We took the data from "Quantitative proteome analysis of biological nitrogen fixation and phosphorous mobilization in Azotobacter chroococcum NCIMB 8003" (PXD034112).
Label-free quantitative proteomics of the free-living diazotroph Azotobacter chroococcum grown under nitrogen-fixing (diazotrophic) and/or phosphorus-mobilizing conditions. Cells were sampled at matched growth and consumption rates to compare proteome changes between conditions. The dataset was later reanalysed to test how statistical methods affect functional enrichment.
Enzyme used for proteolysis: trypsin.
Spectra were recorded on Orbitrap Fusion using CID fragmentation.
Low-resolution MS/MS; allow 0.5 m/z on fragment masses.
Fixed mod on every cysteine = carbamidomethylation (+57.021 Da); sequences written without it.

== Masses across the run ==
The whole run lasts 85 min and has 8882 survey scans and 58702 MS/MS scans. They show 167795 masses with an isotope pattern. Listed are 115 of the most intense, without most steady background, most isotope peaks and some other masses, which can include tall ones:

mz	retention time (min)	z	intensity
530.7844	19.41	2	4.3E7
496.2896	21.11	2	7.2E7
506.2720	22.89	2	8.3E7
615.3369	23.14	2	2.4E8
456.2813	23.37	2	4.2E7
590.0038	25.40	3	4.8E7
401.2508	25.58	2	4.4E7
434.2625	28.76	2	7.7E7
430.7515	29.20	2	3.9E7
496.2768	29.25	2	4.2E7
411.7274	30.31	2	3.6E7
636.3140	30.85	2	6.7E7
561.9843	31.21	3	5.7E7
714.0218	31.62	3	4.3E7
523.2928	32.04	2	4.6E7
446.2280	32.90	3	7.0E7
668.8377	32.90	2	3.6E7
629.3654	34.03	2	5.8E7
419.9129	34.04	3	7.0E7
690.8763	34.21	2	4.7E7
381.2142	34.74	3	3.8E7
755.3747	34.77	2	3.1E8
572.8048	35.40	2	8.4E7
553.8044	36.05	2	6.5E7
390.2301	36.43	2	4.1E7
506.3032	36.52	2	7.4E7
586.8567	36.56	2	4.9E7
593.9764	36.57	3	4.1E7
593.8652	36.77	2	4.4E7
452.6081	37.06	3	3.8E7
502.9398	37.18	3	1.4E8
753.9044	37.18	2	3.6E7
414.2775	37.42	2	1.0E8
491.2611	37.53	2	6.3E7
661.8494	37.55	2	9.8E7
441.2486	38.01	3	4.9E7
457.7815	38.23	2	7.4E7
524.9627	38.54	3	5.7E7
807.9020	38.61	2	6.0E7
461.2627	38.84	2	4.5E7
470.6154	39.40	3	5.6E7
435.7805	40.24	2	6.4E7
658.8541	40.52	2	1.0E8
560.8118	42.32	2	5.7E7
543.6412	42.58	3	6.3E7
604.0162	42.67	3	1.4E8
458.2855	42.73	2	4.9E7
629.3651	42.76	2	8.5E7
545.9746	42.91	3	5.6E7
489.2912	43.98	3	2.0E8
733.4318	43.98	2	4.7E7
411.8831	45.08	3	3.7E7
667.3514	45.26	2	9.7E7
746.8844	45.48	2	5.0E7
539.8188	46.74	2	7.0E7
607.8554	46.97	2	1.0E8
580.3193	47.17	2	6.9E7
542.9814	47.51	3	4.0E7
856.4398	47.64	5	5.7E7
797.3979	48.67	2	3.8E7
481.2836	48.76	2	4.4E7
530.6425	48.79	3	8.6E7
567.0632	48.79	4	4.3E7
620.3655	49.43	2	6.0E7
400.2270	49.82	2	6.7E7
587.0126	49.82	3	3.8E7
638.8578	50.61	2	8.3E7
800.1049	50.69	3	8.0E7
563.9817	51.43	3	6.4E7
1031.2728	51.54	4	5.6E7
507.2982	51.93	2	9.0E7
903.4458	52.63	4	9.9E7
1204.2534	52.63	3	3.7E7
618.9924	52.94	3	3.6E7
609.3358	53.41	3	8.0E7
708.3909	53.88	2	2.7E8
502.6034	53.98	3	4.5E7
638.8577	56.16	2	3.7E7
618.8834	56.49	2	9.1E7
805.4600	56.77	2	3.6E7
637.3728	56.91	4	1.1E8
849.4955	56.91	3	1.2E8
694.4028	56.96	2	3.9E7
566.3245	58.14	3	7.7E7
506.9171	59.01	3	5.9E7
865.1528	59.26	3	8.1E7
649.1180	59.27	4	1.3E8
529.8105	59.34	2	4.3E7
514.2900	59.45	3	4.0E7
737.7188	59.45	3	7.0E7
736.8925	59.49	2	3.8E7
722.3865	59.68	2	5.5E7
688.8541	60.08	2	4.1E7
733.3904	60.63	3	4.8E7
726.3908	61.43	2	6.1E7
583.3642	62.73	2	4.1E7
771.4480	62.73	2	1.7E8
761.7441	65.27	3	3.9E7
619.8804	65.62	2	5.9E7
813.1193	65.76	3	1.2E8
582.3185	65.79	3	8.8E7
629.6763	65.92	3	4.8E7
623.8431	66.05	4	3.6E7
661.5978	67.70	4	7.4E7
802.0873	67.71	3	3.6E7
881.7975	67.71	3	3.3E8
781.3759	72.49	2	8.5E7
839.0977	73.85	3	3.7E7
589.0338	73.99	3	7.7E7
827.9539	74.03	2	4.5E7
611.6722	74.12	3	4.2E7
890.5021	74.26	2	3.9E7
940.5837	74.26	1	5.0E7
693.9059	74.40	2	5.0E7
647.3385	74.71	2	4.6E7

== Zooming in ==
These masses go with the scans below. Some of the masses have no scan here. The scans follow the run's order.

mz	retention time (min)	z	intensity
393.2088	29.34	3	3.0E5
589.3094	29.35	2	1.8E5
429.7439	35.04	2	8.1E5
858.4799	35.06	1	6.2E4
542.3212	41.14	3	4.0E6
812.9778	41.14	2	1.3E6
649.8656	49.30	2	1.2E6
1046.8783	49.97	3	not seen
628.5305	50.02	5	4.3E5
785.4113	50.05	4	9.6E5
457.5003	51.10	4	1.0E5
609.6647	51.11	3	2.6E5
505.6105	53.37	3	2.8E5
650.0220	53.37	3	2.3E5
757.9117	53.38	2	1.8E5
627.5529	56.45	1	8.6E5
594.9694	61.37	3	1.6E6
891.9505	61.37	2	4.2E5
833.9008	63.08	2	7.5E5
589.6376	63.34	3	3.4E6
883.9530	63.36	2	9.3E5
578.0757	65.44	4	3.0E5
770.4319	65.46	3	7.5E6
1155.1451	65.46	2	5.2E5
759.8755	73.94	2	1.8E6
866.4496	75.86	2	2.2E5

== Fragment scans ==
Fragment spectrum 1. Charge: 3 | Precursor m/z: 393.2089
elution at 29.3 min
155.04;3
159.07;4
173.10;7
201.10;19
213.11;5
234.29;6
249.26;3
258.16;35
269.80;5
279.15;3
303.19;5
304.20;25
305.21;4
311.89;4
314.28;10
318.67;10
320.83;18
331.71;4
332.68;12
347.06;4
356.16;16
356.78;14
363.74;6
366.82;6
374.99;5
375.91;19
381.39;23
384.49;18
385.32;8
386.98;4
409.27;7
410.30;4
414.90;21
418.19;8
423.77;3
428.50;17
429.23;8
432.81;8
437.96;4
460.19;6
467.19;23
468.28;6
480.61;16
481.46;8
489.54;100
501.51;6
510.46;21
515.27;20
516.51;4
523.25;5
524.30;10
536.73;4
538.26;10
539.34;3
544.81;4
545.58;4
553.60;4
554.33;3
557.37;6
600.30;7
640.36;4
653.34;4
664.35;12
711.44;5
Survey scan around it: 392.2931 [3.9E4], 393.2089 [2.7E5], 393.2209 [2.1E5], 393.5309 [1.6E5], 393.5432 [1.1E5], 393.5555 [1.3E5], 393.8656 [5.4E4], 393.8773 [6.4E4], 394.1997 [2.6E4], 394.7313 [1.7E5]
Peptide matches:
* SARIPDAYER, 99%
Fragment matches:
- 159.07: b2+
- 304.20: y2+
- 320.83: b6++
- 356.16: b7++
- 375.91: y6++
- 467.19: y3+
- 468.28: y3+ isotope
- 510.46: y8++
- 538.26: y4+
- 539.34: y4+ isotope
- 640.36: b6+
- 653.34: y5+
- 711.44: b7+

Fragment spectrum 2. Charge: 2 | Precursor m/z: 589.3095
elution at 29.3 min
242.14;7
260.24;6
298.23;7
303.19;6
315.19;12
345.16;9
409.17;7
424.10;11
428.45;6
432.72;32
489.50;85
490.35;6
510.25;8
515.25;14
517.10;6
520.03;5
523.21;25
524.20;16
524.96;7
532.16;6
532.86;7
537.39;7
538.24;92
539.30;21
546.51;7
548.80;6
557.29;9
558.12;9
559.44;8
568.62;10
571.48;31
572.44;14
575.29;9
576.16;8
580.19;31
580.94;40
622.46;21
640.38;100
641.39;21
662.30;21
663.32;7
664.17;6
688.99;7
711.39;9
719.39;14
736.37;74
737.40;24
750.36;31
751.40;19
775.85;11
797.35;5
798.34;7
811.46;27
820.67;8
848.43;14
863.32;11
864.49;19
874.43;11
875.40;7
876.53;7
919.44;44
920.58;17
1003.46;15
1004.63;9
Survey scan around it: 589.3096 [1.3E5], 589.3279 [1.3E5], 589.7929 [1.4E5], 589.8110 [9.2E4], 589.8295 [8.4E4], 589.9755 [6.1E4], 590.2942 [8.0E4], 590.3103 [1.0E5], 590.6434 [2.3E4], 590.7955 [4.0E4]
Same neutral mass as scan 1, in a different charge state and at about the same time. Recurring here: that scan's b6+, b7+, y4+ and y8++.
Peptide matches:
* SARIPDAYER, 99%
Fragment matches:
- 298.23: b3-NH3+
- 315.19: b3+
- 428.45: b4+
- 432.72: y7++
- 510.25: y8++
- 538.24: y4+
- 539.30: y4+ isotope
- 580.19: parent-H2O++
- 622.46: b6-H2O+
- 640.38: b6+
- 641.39: b6+ isotope
- 711.39: b7+
- 750.36: y6+
- 751.40: y6+ isotope
- 863.32: y7+
- 874.43: b8+
- 875.40: b8+ isotope
- 1003.46: b9+
- 1004.63: b9+ isotope

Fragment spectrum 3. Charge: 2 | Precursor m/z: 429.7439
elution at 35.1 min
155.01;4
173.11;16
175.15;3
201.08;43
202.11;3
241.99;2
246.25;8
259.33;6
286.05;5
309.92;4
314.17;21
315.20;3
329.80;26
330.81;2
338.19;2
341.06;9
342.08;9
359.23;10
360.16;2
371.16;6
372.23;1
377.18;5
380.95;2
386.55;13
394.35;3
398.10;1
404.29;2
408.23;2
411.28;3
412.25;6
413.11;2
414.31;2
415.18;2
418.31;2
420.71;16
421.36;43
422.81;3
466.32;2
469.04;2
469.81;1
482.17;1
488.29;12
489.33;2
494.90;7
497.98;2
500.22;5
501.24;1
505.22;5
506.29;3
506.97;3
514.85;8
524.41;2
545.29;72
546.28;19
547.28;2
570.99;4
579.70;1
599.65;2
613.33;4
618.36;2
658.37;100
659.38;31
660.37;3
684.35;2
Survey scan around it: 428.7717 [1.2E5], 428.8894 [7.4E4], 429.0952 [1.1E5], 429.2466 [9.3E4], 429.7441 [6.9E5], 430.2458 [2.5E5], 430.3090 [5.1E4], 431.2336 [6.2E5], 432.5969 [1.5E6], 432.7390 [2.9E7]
Peptide matches:
* AEIGELAR, 99%
Fragment matches:
- 173.11: a2+
- 175.15: y1+
- 201.08: b2+
- 246.25: y2+
- 314.17: b3+
- 329.80: y6++
- 359.23: y3+
- 360.16: y3+ isotope
- 371.16: b4+
- 372.23: b4+ isotope
- 420.71: parent-H2O++
- 488.29: y4+
- 489.33: y4+ isotope
- 500.22: b5+
- 501.24: b5+ isotope
- 545.29: y5+
- 546.28: y5+ isotope
- 613.33: b6+
- 658.37: y6+
- 659.38: y6+ isotope
- 684.35: b7+

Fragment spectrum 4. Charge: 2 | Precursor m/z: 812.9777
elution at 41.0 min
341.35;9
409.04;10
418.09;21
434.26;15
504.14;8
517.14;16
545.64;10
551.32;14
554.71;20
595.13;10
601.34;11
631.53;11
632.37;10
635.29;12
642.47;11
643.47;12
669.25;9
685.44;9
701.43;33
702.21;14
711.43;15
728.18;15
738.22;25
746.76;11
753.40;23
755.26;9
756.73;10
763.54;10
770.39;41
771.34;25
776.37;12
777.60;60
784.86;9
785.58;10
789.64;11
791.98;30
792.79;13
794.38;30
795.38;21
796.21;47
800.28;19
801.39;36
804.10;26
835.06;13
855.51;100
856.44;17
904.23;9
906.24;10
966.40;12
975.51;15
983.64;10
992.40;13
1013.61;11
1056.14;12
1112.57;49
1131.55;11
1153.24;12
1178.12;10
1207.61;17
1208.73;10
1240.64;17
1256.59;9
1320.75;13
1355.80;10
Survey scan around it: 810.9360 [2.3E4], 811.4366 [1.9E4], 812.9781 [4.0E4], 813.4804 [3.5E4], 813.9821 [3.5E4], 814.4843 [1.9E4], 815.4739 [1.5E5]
Peptide matches:
* AVVDKEQPQLVITGK, 99%
Fragment matches:
- 418.09: y4+
- 517.14: y5+
- 753.40: b7-NH3+
- 770.39: b7+
- 771.34: b7+ isotope
- 777.60: y14++
- 804.10: parent-H2O++
- 855.51: y8+
- 856.44: y8+ isotope
- 983.64: y9+
- 1112.57: y10+
- 1207.61: b11+
- 1208.73: b11+ isotope
- 1240.64: y11+
- 1320.75: b12+
- 1355.80: y12+

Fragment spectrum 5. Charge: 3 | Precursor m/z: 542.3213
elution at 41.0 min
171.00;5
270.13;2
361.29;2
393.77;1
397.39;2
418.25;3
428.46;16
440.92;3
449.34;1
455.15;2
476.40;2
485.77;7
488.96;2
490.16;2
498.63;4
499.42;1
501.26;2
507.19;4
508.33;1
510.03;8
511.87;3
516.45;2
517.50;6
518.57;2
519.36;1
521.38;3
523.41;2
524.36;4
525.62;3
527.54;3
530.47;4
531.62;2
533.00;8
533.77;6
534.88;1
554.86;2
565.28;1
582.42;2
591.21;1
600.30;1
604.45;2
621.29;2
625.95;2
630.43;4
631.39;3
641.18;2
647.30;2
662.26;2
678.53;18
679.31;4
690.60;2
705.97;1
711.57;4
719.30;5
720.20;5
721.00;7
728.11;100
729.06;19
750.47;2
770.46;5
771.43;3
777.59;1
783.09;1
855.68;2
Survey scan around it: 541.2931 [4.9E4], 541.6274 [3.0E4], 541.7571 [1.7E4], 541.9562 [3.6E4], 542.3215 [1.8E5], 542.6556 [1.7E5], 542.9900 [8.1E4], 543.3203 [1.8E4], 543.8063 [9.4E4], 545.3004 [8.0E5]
The same neutral mass as scan 4, at another charge and at about the same time. Shared peaks include scan 4's b7+, y4+ and y5+.
Peptide matches:
* AVVDKEQPQLVITGK, 99%
Fragment matches:
- 171.00: b2+
- 270.13: b3+
- 418.25: y4+
- 428.46: y8++
- 517.50: y5+
- 518.57: y5+ isotope
- 630.43: y6+
- 678.53: y12++
- 711.57: b13++
- 728.11: y13++
- 770.46: b7+
- 771.43: b7+ isotope

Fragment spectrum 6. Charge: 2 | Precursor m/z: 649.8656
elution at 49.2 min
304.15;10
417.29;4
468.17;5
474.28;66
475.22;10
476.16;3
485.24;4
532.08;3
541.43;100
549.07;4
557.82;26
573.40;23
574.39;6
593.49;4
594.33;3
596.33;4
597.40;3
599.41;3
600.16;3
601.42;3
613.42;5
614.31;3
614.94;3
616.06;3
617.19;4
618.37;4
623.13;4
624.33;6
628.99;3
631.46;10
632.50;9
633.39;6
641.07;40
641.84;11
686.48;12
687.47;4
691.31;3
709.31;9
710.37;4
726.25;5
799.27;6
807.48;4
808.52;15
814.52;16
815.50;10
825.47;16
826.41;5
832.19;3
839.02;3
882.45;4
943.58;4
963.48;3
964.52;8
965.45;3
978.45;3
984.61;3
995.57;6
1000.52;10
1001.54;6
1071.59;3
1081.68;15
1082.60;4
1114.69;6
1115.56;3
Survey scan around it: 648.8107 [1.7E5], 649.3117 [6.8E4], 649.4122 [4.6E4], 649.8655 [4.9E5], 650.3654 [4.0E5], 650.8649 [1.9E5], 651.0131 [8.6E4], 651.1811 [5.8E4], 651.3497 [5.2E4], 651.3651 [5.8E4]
Peptide matches:
* LANGEQLVGLER, 99%
Fragment matches:
- 304.15: y2+
- 417.29: y3+
- 468.17: b5-NH3+
- 474.28: y4+
- 475.22: y4+ isotope
- 485.24: b5+
- 557.82: y10++
- 573.40: y5+
- 574.39: y5+ isotope
- 596.33: b6-NH3+
- 613.42: b6+
- 641.07: parent-H2O++
- 686.48: y6+
- 687.47: y6+ isotope
- 709.31: b7-NH3+
- 710.37: b7-NH3+ isotope
- 807.48: b8-H2O+
- 808.52: b8-NH3+
- 814.52: y7+
- 815.50: y7+ isotope
- 825.47: b8+
- 826.41: b8+ isotope
- 882.45: b9+
- 943.58: y8+
- 978.45: b10-NH3+
- 995.57: b10+
- 1000.52: y9+
- 1001.54: y9+ isotope
- 1114.69: y10+
- 1115.56: y10+ isotope

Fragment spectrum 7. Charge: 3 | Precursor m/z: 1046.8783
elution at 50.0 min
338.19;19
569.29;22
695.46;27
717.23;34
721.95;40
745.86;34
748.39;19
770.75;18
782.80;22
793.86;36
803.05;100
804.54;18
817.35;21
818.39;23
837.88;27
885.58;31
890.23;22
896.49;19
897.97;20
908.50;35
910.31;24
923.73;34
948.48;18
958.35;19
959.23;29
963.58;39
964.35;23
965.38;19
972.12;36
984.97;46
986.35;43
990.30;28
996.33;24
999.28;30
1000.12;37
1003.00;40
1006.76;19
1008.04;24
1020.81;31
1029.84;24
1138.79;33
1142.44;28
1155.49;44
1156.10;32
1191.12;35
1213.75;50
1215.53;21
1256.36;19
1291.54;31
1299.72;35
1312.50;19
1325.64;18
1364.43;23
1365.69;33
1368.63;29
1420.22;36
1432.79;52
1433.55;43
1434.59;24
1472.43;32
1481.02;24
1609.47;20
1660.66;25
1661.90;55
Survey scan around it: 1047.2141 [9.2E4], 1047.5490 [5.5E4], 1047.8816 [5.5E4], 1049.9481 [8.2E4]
Peptide matches:
* LGIQPEEREGHADEVHQAAIEQALIEQK, 90%
Fragment matches:
- 717.23: b13++
- 923.73: b8+
- 963.58: b17++
- 990.30: b18-H2O++ or y26+++
- 999.28: b18++
- 1006.76: y18-H2O++
- 1155.49: b21++
- 1213.75: y11+
- 1299.72: b12-H2O+
- 1364.43: y24++
- 1368.63: b25++
- 1432.79: b13+ or b26++
- 1660.66: b15+

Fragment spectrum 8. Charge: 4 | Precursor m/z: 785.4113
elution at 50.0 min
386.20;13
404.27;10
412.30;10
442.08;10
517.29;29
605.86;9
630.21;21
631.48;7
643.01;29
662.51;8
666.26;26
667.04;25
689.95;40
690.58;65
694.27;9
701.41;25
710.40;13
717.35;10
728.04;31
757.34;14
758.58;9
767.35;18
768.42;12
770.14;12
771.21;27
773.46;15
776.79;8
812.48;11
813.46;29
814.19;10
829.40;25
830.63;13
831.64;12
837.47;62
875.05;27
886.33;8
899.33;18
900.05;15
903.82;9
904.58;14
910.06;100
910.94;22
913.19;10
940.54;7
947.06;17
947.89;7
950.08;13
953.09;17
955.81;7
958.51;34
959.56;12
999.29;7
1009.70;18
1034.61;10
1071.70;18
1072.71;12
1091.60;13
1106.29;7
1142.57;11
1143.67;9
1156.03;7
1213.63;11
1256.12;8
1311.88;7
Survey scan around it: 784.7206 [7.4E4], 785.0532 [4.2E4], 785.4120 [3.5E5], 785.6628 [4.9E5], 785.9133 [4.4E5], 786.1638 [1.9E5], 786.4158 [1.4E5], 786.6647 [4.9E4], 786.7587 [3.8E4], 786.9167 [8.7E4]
Peptide matches:
* LGIQPEEREGHADEVHQAAIEQALIEQK, 99%
Fragment matches:
- 386.20: y3-H2O+
- 404.27: y3+
- 412.30: b4+
- 517.29: y4+
- 689.95: b19+++
- 701.41: y6+
- 728.04: b20+++
- 767.35: b7+
- 812.48: y7-NH3+
- 829.40: y7+
- 837.47: b23+++
- 899.33: b16++
- 910.06: y24+++
- 940.54: y8-H2O+
- 947.06: y17++
- 955.81: b26+++
- 958.51: y8+
- 959.56: y8+ isotope
- 999.29: b18++
- 1034.61: b19++ or b9-H2O+
- 1071.70: y9+
- 1072.71: y9+ isotope
- 1142.57: y10+
- 1143.67: y10+ isotope
- 1156.03: b21++
- 1213.63: y11+
- 1311.88: b24++

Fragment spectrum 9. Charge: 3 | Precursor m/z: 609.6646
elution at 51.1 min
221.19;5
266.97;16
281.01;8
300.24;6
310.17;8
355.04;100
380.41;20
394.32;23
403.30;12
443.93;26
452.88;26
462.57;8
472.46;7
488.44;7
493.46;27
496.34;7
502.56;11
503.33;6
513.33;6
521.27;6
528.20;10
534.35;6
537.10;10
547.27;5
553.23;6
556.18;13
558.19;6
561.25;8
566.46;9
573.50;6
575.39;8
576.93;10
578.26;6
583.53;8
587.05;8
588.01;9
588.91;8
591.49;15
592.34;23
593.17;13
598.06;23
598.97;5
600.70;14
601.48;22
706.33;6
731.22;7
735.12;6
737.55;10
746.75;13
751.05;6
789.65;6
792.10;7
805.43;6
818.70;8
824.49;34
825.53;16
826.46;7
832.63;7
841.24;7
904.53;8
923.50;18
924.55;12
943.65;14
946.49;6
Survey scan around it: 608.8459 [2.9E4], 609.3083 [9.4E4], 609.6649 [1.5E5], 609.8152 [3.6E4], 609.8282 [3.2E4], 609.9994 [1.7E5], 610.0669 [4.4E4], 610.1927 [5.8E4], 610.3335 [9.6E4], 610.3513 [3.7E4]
Peptide matches:
* EDHRAPVVVSQLWYK, 99%
Fragment matches:
- 310.17: y2+
- 394.32: b7-H2O++
- 403.30: b7++
- 443.93: b8-H2O++
- 452.88: b8++
- 462.57: y7++
- 493.46: b9-H2O++
- 496.34: y3+
- 502.56: b9++
- 521.27: b4-NH3+
- 592.34: y4-NH3+ or b5-NH3+
- 706.33: b6+
- 737.55: y5+
- 792.10: y13++
- 805.43: b7+
- 824.49: y6+
- 825.53: y6+ isotope
- 904.53: b8+
- 923.50: y7+
- 924.55: y7+ isotope

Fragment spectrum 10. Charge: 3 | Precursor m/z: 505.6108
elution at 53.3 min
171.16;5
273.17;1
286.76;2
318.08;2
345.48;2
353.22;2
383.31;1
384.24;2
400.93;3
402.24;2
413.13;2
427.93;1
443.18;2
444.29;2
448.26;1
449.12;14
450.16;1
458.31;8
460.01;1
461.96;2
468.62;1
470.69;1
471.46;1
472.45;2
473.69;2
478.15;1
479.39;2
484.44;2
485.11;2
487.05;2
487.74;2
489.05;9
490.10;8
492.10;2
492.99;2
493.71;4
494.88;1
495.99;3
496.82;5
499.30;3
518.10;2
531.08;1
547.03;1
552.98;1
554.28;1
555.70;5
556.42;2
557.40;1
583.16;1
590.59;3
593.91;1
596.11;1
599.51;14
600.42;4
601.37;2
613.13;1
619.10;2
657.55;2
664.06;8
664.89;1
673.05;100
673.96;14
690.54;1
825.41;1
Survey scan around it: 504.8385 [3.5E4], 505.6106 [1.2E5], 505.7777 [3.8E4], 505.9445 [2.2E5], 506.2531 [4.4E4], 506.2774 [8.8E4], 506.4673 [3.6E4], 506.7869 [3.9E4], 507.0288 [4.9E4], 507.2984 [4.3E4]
Peptide matches:
* AVFSLTEHADGLVR, 99%
Fragment matches:
- 171.16: b2+
- 384.24: y7++
- 449.12: y8++ or y12+++
- 499.30: y9++
- 599.51: y11++
- 664.06: y12-H2O++
- 673.05: y12++

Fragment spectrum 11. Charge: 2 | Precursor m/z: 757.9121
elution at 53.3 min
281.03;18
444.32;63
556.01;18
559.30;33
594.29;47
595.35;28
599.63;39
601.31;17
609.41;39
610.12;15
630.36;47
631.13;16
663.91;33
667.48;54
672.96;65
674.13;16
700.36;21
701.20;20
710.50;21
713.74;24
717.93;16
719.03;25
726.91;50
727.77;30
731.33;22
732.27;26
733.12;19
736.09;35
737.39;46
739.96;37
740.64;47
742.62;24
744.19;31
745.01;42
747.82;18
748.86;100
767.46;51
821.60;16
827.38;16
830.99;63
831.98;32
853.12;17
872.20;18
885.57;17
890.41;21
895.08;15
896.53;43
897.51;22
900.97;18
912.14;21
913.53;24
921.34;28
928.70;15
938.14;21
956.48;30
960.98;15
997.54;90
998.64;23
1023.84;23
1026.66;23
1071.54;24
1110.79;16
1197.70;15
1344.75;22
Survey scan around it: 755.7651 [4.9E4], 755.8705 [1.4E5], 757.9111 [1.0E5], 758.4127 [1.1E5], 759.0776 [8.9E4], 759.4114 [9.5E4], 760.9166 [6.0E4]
Peptide matches:
* AVFSLTEHADGLVR, 99%
Fragment matches:
- 444.32: y4+
- 559.30: y5+
- 599.63: y11++
- 601.31: b6-H2O+
- 630.36: y6+
- 672.96: y12++
- 748.86: parent-H2O++
- 767.46: y7+
- 885.57: b8+
- 896.53: y8+
- 897.51: y8+ isotope
- 956.48: b9+
- 997.54: y9+
- 998.64: y9+ isotope
- 1071.54: b10+
- 1197.70: y11+
- 1344.75: y12+

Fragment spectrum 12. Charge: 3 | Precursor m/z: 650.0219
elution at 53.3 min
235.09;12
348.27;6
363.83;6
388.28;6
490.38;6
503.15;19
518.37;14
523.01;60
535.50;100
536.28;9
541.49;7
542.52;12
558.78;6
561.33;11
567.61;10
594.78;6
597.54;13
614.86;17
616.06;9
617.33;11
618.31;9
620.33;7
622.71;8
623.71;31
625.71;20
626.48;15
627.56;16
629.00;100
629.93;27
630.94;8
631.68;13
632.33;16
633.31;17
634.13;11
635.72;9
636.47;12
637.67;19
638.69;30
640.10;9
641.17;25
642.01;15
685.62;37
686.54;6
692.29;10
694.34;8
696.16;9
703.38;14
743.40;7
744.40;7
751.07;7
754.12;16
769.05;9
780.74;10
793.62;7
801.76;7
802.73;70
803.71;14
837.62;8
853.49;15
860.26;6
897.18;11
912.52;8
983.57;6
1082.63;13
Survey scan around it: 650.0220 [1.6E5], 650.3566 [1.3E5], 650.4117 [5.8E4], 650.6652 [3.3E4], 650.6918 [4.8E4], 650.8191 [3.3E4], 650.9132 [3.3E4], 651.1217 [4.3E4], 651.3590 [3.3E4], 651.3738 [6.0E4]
Peptide matches:
* ASADPHIPDVASLREITR, 98%
Fragment matches:
- 503.15: y13+++
- 518.37: y4+
- 523.01: y9++
- 535.50: y14+++
- 561.33: b6-H2O+
- 597.54: y16+++
- 629.00: y11++
- 637.67: b13++
- 685.62: y12++
- 692.29: b7+
- 754.12: y13++
- 780.74: b15++
- 793.62: y14-H2O++
- 802.73: y14++
- 860.26: y15++

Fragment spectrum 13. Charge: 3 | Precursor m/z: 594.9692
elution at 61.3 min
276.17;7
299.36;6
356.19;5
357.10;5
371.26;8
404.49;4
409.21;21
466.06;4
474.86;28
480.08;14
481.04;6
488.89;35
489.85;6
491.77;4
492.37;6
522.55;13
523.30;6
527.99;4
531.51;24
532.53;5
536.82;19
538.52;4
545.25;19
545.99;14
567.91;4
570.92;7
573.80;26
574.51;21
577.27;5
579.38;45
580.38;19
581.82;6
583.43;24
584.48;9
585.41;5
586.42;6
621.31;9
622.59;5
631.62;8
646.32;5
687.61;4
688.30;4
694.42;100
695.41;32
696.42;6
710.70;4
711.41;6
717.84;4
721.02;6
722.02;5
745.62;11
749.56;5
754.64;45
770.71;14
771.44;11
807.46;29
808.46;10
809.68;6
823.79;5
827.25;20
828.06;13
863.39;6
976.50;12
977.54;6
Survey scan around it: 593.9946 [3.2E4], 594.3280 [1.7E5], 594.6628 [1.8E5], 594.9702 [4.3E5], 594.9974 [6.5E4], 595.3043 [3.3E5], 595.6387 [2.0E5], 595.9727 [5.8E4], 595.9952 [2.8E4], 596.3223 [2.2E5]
Peptide matches:
* M[Oxidation]QSEEKNLIDGLFSR, 99%
Fragment matches:
- 276.17: b2+
- 404.49: y7++
- 409.21: y3+
- 488.89: b8++
- 492.37: b4+
- 545.25: b9++
- 579.38: y5+
- 580.38: y5+ isotope
- 581.82: y10++
- 621.31: b5+
- 631.62: b11++
- 646.32: y11++
- 694.42: y6+
- 695.41: y6+ isotope
- 745.62: y13-H2O++
- 754.64: y13++
- 807.46: y7+
- 808.46: y7+ isotope
- 863.39: b7+
- 976.50: b8+
- 977.54: b8+ isotope

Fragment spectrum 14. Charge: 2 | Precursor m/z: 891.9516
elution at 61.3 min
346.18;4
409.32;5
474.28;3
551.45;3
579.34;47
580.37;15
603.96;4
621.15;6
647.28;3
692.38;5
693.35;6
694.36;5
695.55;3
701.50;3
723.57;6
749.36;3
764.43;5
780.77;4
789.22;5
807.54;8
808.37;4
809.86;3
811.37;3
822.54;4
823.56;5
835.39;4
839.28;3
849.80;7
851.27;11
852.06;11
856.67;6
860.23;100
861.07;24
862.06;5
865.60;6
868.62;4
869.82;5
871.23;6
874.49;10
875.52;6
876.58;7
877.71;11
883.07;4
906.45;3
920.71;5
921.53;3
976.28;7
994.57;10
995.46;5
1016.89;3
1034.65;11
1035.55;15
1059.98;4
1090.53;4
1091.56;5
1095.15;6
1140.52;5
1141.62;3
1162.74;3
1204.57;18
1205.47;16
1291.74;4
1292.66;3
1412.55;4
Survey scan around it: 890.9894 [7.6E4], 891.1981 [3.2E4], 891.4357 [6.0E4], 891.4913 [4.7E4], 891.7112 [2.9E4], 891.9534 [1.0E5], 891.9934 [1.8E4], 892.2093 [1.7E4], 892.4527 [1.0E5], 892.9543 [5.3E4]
The same neutral mass as scan 13, in a different charge state and at about the same time. Recurring here: that scan's b5+, y3+, y5+ and y7+.
Peptide matches:
* M[Oxidation]QSEEKNLIDGLFSR, 99%
Fragment matches:
- 346.18: b3-NH3+
- 409.32: y3+
- 474.28: b4-H2O+
- 579.34: y5+
- 580.37: y5+ isotope
- 621.15: b5+
- 749.36: b6+
- 807.54: y7+
- 808.37: y7+ isotope
- 835.39: a7+
- 883.07: parent-H2O++
- 1034.65: y9+
- 1162.74: y10+
- 1204.57: b10+
- 1205.47: b10+ isotope
- 1291.74: y11+
- 1292.66: y11+ isotope

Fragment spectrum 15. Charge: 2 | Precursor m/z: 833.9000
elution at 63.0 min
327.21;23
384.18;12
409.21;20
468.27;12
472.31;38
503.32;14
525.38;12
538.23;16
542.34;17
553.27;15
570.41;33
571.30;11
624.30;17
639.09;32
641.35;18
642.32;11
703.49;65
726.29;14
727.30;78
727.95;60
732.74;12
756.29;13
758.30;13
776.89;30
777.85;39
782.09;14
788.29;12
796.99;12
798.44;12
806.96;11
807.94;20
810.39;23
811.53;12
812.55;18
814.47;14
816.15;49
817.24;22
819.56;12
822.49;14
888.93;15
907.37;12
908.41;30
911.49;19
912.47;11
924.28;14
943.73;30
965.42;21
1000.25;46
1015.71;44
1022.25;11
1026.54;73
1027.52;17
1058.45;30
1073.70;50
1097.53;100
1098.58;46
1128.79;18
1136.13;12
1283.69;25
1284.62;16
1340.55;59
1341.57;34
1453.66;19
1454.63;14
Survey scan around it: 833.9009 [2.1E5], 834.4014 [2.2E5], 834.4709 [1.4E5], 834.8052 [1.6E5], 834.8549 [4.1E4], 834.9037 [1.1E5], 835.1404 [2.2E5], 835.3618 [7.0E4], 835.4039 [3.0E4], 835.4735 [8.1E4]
Peptide matches:
* NVLGWADANSTEFDK, 99%
Fragment matches:
- 327.21: b3+
- 384.18: b4+
- 409.21: y3+
- 538.23: y4+
- 542.34: a5+
- 553.27: b5-NH3+
- 570.41: b5+
- 571.30: b5+ isotope
- 624.30: b6-NH3+
- 639.09: y5+
- 641.35: b6+
- 726.29: y6+
- 727.30: y13++
- 756.29: b7+
- 776.89: y14++
- 810.39: b8-NH3+
- 811.53: b8-NH3+ isotope
- 822.49: y7-H2O+
- 911.49: y8+
- 912.47: y8+ isotope
- 1026.54: y9+
- 1027.52: y9+ isotope
- 1097.53: y10+
- 1098.58: y10+ isotope
- 1283.69: y11+
- 1284.62: y11+ isotope
- 1340.55: y12+
- 1341.57: y12+ isotope
- 1453.66: y13+
- 1454.63: y13+ isotope

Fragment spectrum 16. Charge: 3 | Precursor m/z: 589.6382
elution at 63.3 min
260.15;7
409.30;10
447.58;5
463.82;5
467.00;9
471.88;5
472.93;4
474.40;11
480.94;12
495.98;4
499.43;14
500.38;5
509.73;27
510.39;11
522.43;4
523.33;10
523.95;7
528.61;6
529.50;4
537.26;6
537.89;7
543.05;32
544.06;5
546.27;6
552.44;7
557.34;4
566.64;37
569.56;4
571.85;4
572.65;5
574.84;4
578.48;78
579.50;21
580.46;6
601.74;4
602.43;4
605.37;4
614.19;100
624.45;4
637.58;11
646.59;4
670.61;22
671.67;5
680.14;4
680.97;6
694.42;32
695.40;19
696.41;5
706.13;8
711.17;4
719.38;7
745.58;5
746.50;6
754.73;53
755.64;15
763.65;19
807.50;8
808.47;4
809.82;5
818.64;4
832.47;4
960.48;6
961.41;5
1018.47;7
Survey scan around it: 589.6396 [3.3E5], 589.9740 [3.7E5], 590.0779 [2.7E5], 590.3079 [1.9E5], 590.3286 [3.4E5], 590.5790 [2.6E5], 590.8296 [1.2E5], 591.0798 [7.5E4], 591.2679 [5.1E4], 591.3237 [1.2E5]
Compared with scan 13, the neutral mass is about 15.99 Da lighter. Shared peaks include scan 13's y3+, y6+, y7+, y11++ and y13++. Moved by the same mass, divided by the ion's charge: scan 13's b2+ to 260.15, b5+ to 605.37, b8+ to 960.48, b8++ to 480.94.
Peptide matches:
* MQSEEKNLIDGLFSR, 99%
Fragment matches:
- 260.15: b2+
- 409.30: y3+
- 474.40: y12+++
- 480.94: b8++
- 522.43: y4+
- 605.37: b5+
- 637.58: y11-H2O++
- 646.59: y11++
- 694.42: y6+
- 695.40: y6+ isotope
- 711.17: y12++
- 754.73: y13++
- 807.50: y7+
- 808.47: y7+ isotope
- 818.64: y14++
- 960.48: b8+

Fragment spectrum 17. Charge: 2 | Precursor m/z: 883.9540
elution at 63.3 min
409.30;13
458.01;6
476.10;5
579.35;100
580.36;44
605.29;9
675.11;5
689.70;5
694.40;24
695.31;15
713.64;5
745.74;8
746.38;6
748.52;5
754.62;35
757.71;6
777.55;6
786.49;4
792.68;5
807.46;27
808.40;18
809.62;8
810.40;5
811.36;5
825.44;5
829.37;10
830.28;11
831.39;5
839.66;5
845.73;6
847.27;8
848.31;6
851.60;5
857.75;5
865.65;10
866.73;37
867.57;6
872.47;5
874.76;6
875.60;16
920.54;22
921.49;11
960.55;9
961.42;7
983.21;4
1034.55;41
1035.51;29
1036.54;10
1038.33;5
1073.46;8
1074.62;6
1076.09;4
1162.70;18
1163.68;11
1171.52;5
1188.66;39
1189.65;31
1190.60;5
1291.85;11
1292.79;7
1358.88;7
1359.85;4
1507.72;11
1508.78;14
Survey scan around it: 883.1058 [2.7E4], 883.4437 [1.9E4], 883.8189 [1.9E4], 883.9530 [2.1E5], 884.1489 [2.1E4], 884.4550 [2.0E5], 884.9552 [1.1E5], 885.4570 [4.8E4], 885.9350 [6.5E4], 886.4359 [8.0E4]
The same neutral mass as scan 16, in a different charge state and at about the same time. Shared peaks include that scan's b5+, b8+, y3+, y6+, y7+ and y13++.
Peptide matches:
* MQSEEKNLIDGLFSR, 99%
Fragment matches:
- 409.30: y3+
- 476.10: b4+
- 579.35: y5+
- 580.36: y5+ isotope
- 605.29: b5+
- 694.40: y6+
- 754.62: y13++
- 807.46: y7+
- 808.40: y7+ isotope
- 829.37: b7-H2O+
- 830.28: b7-NH3+
- 831.39: b7-NH3+ isotope
- 847.27: b7+
- 920.54: y8+
- 921.49: y8+ isotope
- 960.55: b8+
- 1034.55: y9+
- 1035.51: y9+ isotope
- 1073.46: b9+
- 1074.62: b9+ isotope
- 1162.70: y10+
- 1163.68: y10+ isotope
- 1171.52: b10-NH3+
- 1188.66: b10+
- 1189.65: b10+ isotope
- 1291.85: y11+
- 1292.79: y11+ isotope
- 1507.72: y13+

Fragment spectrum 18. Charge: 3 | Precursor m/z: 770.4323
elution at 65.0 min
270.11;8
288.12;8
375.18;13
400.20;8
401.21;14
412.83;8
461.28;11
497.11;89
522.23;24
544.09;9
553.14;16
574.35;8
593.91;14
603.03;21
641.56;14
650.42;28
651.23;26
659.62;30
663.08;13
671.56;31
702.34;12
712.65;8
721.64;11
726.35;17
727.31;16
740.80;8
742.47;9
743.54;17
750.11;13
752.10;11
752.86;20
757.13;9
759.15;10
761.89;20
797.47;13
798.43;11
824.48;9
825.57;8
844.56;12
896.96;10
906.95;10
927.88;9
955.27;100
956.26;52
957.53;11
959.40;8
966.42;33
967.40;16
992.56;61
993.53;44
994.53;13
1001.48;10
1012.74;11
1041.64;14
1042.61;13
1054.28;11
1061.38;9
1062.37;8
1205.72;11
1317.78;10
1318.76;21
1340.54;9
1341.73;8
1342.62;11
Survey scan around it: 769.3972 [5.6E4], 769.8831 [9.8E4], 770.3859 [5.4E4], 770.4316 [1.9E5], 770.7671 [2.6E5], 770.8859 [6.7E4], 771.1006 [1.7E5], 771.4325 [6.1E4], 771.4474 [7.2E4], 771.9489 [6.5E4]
Peptide matches:
* STVLPGTVHNVVIPALEQYSGK, 90%
Fragment matches:
- 270.11: b3-H2O+
- 288.12: b3+
- 401.21: b4+
- 412.83: y7++
- 497.11: y9++
- 593.91: b12-H2O++ or y11-H2O++
- 603.03: y11++ or b12++
- 650.42: b13-H2O++
- 659.62: b13++
- 743.54: b15++
- 824.48: y7+
- 906.95: y17++
- 955.27: y18++
- 992.56: y9+
- 993.53: y9+ isotope
- 1061.38: y20++
- 1317.78: b13+

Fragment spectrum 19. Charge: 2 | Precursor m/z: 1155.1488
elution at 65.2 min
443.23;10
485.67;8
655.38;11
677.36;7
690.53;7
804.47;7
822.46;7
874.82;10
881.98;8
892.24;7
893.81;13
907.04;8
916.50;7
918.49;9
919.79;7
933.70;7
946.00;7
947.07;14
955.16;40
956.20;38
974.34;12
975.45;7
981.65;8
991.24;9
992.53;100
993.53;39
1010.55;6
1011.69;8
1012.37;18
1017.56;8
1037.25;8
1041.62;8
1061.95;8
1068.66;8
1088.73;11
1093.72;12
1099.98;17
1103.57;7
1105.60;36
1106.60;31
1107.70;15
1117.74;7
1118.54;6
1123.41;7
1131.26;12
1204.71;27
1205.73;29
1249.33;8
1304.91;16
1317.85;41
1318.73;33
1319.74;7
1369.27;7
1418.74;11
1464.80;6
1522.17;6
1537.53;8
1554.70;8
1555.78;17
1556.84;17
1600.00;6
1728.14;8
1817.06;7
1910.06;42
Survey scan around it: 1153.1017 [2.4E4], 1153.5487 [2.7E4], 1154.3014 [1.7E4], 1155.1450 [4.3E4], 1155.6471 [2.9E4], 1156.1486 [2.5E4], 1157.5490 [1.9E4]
The same neutral mass as scan 18, in a different charge state and at about the same time. The peaks in common include that scan's b13+, y9+ and y18++.
Peptide matches:
* STVLPGTVHNVVIPALEQYSGK, 85%
Fragment matches:
- 946.00: y18-H2O++
- 955.16: y18++
- 992.53: y9+
- 993.53: y9+ isotope
- 1011.69: y19++
- 1088.73: b11-NH3+ or y10-NH3+
- 1105.60: y10+ or b11+
- 1204.71: y11+ or b12+
- 1317.85: b13+
- 1318.73: b13+ isotope
- 1728.14: b17+

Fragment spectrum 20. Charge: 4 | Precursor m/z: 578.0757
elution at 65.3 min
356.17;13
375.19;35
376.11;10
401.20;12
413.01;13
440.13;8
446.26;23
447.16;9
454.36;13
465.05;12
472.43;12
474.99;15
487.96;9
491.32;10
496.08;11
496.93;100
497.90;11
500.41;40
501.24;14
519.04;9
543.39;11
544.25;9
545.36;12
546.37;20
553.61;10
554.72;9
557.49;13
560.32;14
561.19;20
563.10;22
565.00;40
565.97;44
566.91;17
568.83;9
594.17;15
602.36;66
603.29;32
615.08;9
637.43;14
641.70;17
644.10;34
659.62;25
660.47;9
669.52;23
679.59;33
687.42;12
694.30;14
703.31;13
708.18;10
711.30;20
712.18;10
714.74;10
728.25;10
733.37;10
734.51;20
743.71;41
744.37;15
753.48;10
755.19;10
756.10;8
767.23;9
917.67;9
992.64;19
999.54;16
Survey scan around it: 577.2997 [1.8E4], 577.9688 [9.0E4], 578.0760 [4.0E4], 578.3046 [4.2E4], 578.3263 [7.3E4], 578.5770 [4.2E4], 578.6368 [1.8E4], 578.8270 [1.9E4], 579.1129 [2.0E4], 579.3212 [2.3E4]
The same neutral mass as scan 18, in a different charge state and at about the same time. Shared peaks include that scan's b4+, b13++, b15++, y9+ and y9++.
Peptide matches:
* STVLPGTVHNVVIPALEQYSGK, 99%
Fragment matches:
- 401.20: b4+
- 454.36: y4+
- 496.93: y9++
- 553.61: b11++ or y10++
- 659.62: b13++
- 711.30: y6+
- 712.18: y6+ isotope
- 743.71: b15++
- 992.64: y9+

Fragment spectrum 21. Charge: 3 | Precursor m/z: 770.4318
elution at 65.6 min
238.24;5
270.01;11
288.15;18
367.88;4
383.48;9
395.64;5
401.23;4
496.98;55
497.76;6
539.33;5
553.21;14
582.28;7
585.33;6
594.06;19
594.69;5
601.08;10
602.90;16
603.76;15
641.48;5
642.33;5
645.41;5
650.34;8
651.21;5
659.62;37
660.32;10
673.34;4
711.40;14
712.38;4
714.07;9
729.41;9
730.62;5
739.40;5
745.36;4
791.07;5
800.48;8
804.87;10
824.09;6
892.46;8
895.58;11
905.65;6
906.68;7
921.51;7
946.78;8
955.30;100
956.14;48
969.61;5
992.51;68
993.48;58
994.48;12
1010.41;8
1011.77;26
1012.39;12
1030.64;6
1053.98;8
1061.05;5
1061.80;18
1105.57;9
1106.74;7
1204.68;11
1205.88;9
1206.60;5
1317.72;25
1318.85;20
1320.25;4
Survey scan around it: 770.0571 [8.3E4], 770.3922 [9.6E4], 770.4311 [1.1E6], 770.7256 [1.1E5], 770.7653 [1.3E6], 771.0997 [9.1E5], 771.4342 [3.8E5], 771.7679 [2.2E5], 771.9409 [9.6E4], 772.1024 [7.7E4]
Same neutral mass as scan 20, at another charge and at about the same time. The peaks in common include scan 20's b4+, b13++, y6+, y9+ and y9++.
Peptide matches:
* STVLPGTVHNVVIPALEQYSGK, 99%
Fragment matches:
- 288.15: b3+
- 401.23: b4+
- 496.98: y9++
- 553.21: b11++ or y10++
- 582.28: y5+
- 594.06: b12-H2O++ or y11-H2O++
- 602.90: y11++ or b12++
- 650.34: b13-H2O++
- 659.62: b13++
- 711.40: y6+
- 712.38: y6+ isotope
- 791.07: b16-H2O++
- 892.46: b9+
- 895.58: y8+
- 906.68: y17++
- 955.30: y18++
- 992.51: y9+
- 1010.41: b19++
- 1011.77: y19++
- 1061.05: y20++
- 1105.57: y10+ or b11+
- 1204.68: y11+ or b12+
- 1317.72: b13+
- 1318.85: b13+ isotope

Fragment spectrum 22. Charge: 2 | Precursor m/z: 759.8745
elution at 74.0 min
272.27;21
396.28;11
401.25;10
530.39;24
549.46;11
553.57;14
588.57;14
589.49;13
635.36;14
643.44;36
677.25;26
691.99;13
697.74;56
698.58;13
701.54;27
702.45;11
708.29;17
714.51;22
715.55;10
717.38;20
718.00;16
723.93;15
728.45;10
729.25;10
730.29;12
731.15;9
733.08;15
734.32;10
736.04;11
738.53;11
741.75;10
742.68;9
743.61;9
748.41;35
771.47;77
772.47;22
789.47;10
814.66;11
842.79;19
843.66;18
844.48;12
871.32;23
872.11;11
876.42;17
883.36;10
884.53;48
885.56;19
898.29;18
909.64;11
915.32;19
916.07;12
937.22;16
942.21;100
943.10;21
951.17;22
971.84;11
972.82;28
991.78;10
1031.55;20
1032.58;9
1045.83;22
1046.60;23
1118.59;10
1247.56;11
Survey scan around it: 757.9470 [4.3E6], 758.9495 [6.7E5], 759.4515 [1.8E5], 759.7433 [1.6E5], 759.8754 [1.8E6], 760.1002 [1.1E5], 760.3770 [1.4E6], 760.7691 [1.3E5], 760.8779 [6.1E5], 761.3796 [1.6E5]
Peptide matches:
* WGDEFLGALEEPR, 99%
Fragment matches:
- 272.27: y2+
- 401.25: y3+
- 530.39: y4+
- 635.36: b5+
- 643.44: y5+
- 714.51: y6+
- 715.55: y6+ isotope
- 748.41: b6+
- 771.47: y7+
- 772.47: y7+ isotope
- 876.42: b8+
- 884.53: y8+
- 885.56: y8+ isotope
- 1031.55: y9+
- 1032.58: y9+ isotope
- 1118.59: b10+
- 1247.56: b11+

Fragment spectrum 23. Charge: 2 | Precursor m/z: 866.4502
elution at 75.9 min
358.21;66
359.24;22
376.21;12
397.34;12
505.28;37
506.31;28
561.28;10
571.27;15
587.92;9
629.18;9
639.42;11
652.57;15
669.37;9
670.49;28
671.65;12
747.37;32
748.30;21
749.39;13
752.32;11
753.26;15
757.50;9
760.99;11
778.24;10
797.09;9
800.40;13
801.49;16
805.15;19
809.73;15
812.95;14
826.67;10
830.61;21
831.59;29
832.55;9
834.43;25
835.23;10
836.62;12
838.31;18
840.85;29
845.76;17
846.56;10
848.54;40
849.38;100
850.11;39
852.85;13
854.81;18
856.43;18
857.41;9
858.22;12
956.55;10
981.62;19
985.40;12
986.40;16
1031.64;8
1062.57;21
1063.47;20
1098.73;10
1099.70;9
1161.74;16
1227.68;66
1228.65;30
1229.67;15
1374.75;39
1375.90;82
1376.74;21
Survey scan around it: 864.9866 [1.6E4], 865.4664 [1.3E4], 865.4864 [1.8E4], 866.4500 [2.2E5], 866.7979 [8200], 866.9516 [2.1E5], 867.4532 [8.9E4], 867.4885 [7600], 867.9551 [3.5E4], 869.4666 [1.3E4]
Peptide matches:
* VTLEQVGEELEFPEL, 99%
Fragment matches:
- 358.21: y3+
- 359.24: y3+ isotope
- 505.28: y4+
- 571.27: b5+
- 670.49: b6+
- 671.65: b6+ isotope
- 747.37: y6+
- 856.43: b8+
- 985.40: b9+
- 1062.57: y9+
- 1098.73: b10+
- 1161.74: y10+
- 1227.68: b11+
- 1228.65: b11+ isotope
- 1374.75: b12+

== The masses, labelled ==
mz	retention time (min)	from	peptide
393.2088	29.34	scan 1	SARIPDAYER
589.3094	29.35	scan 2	SARIPDAYER
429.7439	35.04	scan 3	AEIGELAR
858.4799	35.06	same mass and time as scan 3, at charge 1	AEIGELAR
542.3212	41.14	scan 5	AVVDKEQPQLVITGK
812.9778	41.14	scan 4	AVVDKEQPQLVITGK
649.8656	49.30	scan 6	LANGEQLVGLER
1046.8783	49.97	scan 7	LGIQPEEREGHADEVHQAAIEQALIEQK
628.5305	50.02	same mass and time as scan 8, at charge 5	LGIQPEEREGHADEVHQAAIEQALIEQK
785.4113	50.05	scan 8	LGIQPEEREGHADEVHQAAIEQALIEQK
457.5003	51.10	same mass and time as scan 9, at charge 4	EDHRAPVVVSQLWYK
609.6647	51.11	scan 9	EDHRAPVVVSQLWYK
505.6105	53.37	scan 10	AVFSLTEHADGLVR
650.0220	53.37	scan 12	ASADPHIPDVASLREITR
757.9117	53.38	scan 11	AVFSLTEHADGLVR
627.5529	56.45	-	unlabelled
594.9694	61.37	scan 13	M[Oxidation]QSEEKNLIDGLFSR
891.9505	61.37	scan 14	M[Oxidation]QSEEKNLIDGLFSR
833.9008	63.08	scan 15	NVLGWADANSTEFDK
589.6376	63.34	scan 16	MQSEEKNLIDGLFSR
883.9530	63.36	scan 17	MQSEEKNLIDGLFSR
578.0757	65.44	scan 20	STVLPGTVHNVVIPALEQYSGK
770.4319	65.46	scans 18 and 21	STVLPGTVHNVVIPALEQYSGK
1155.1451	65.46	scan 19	STVLPGTVHNVVIPALEQYSGK
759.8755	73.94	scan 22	WGDEFLGALEEPR
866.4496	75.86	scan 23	VTLEQVGEELEFPEL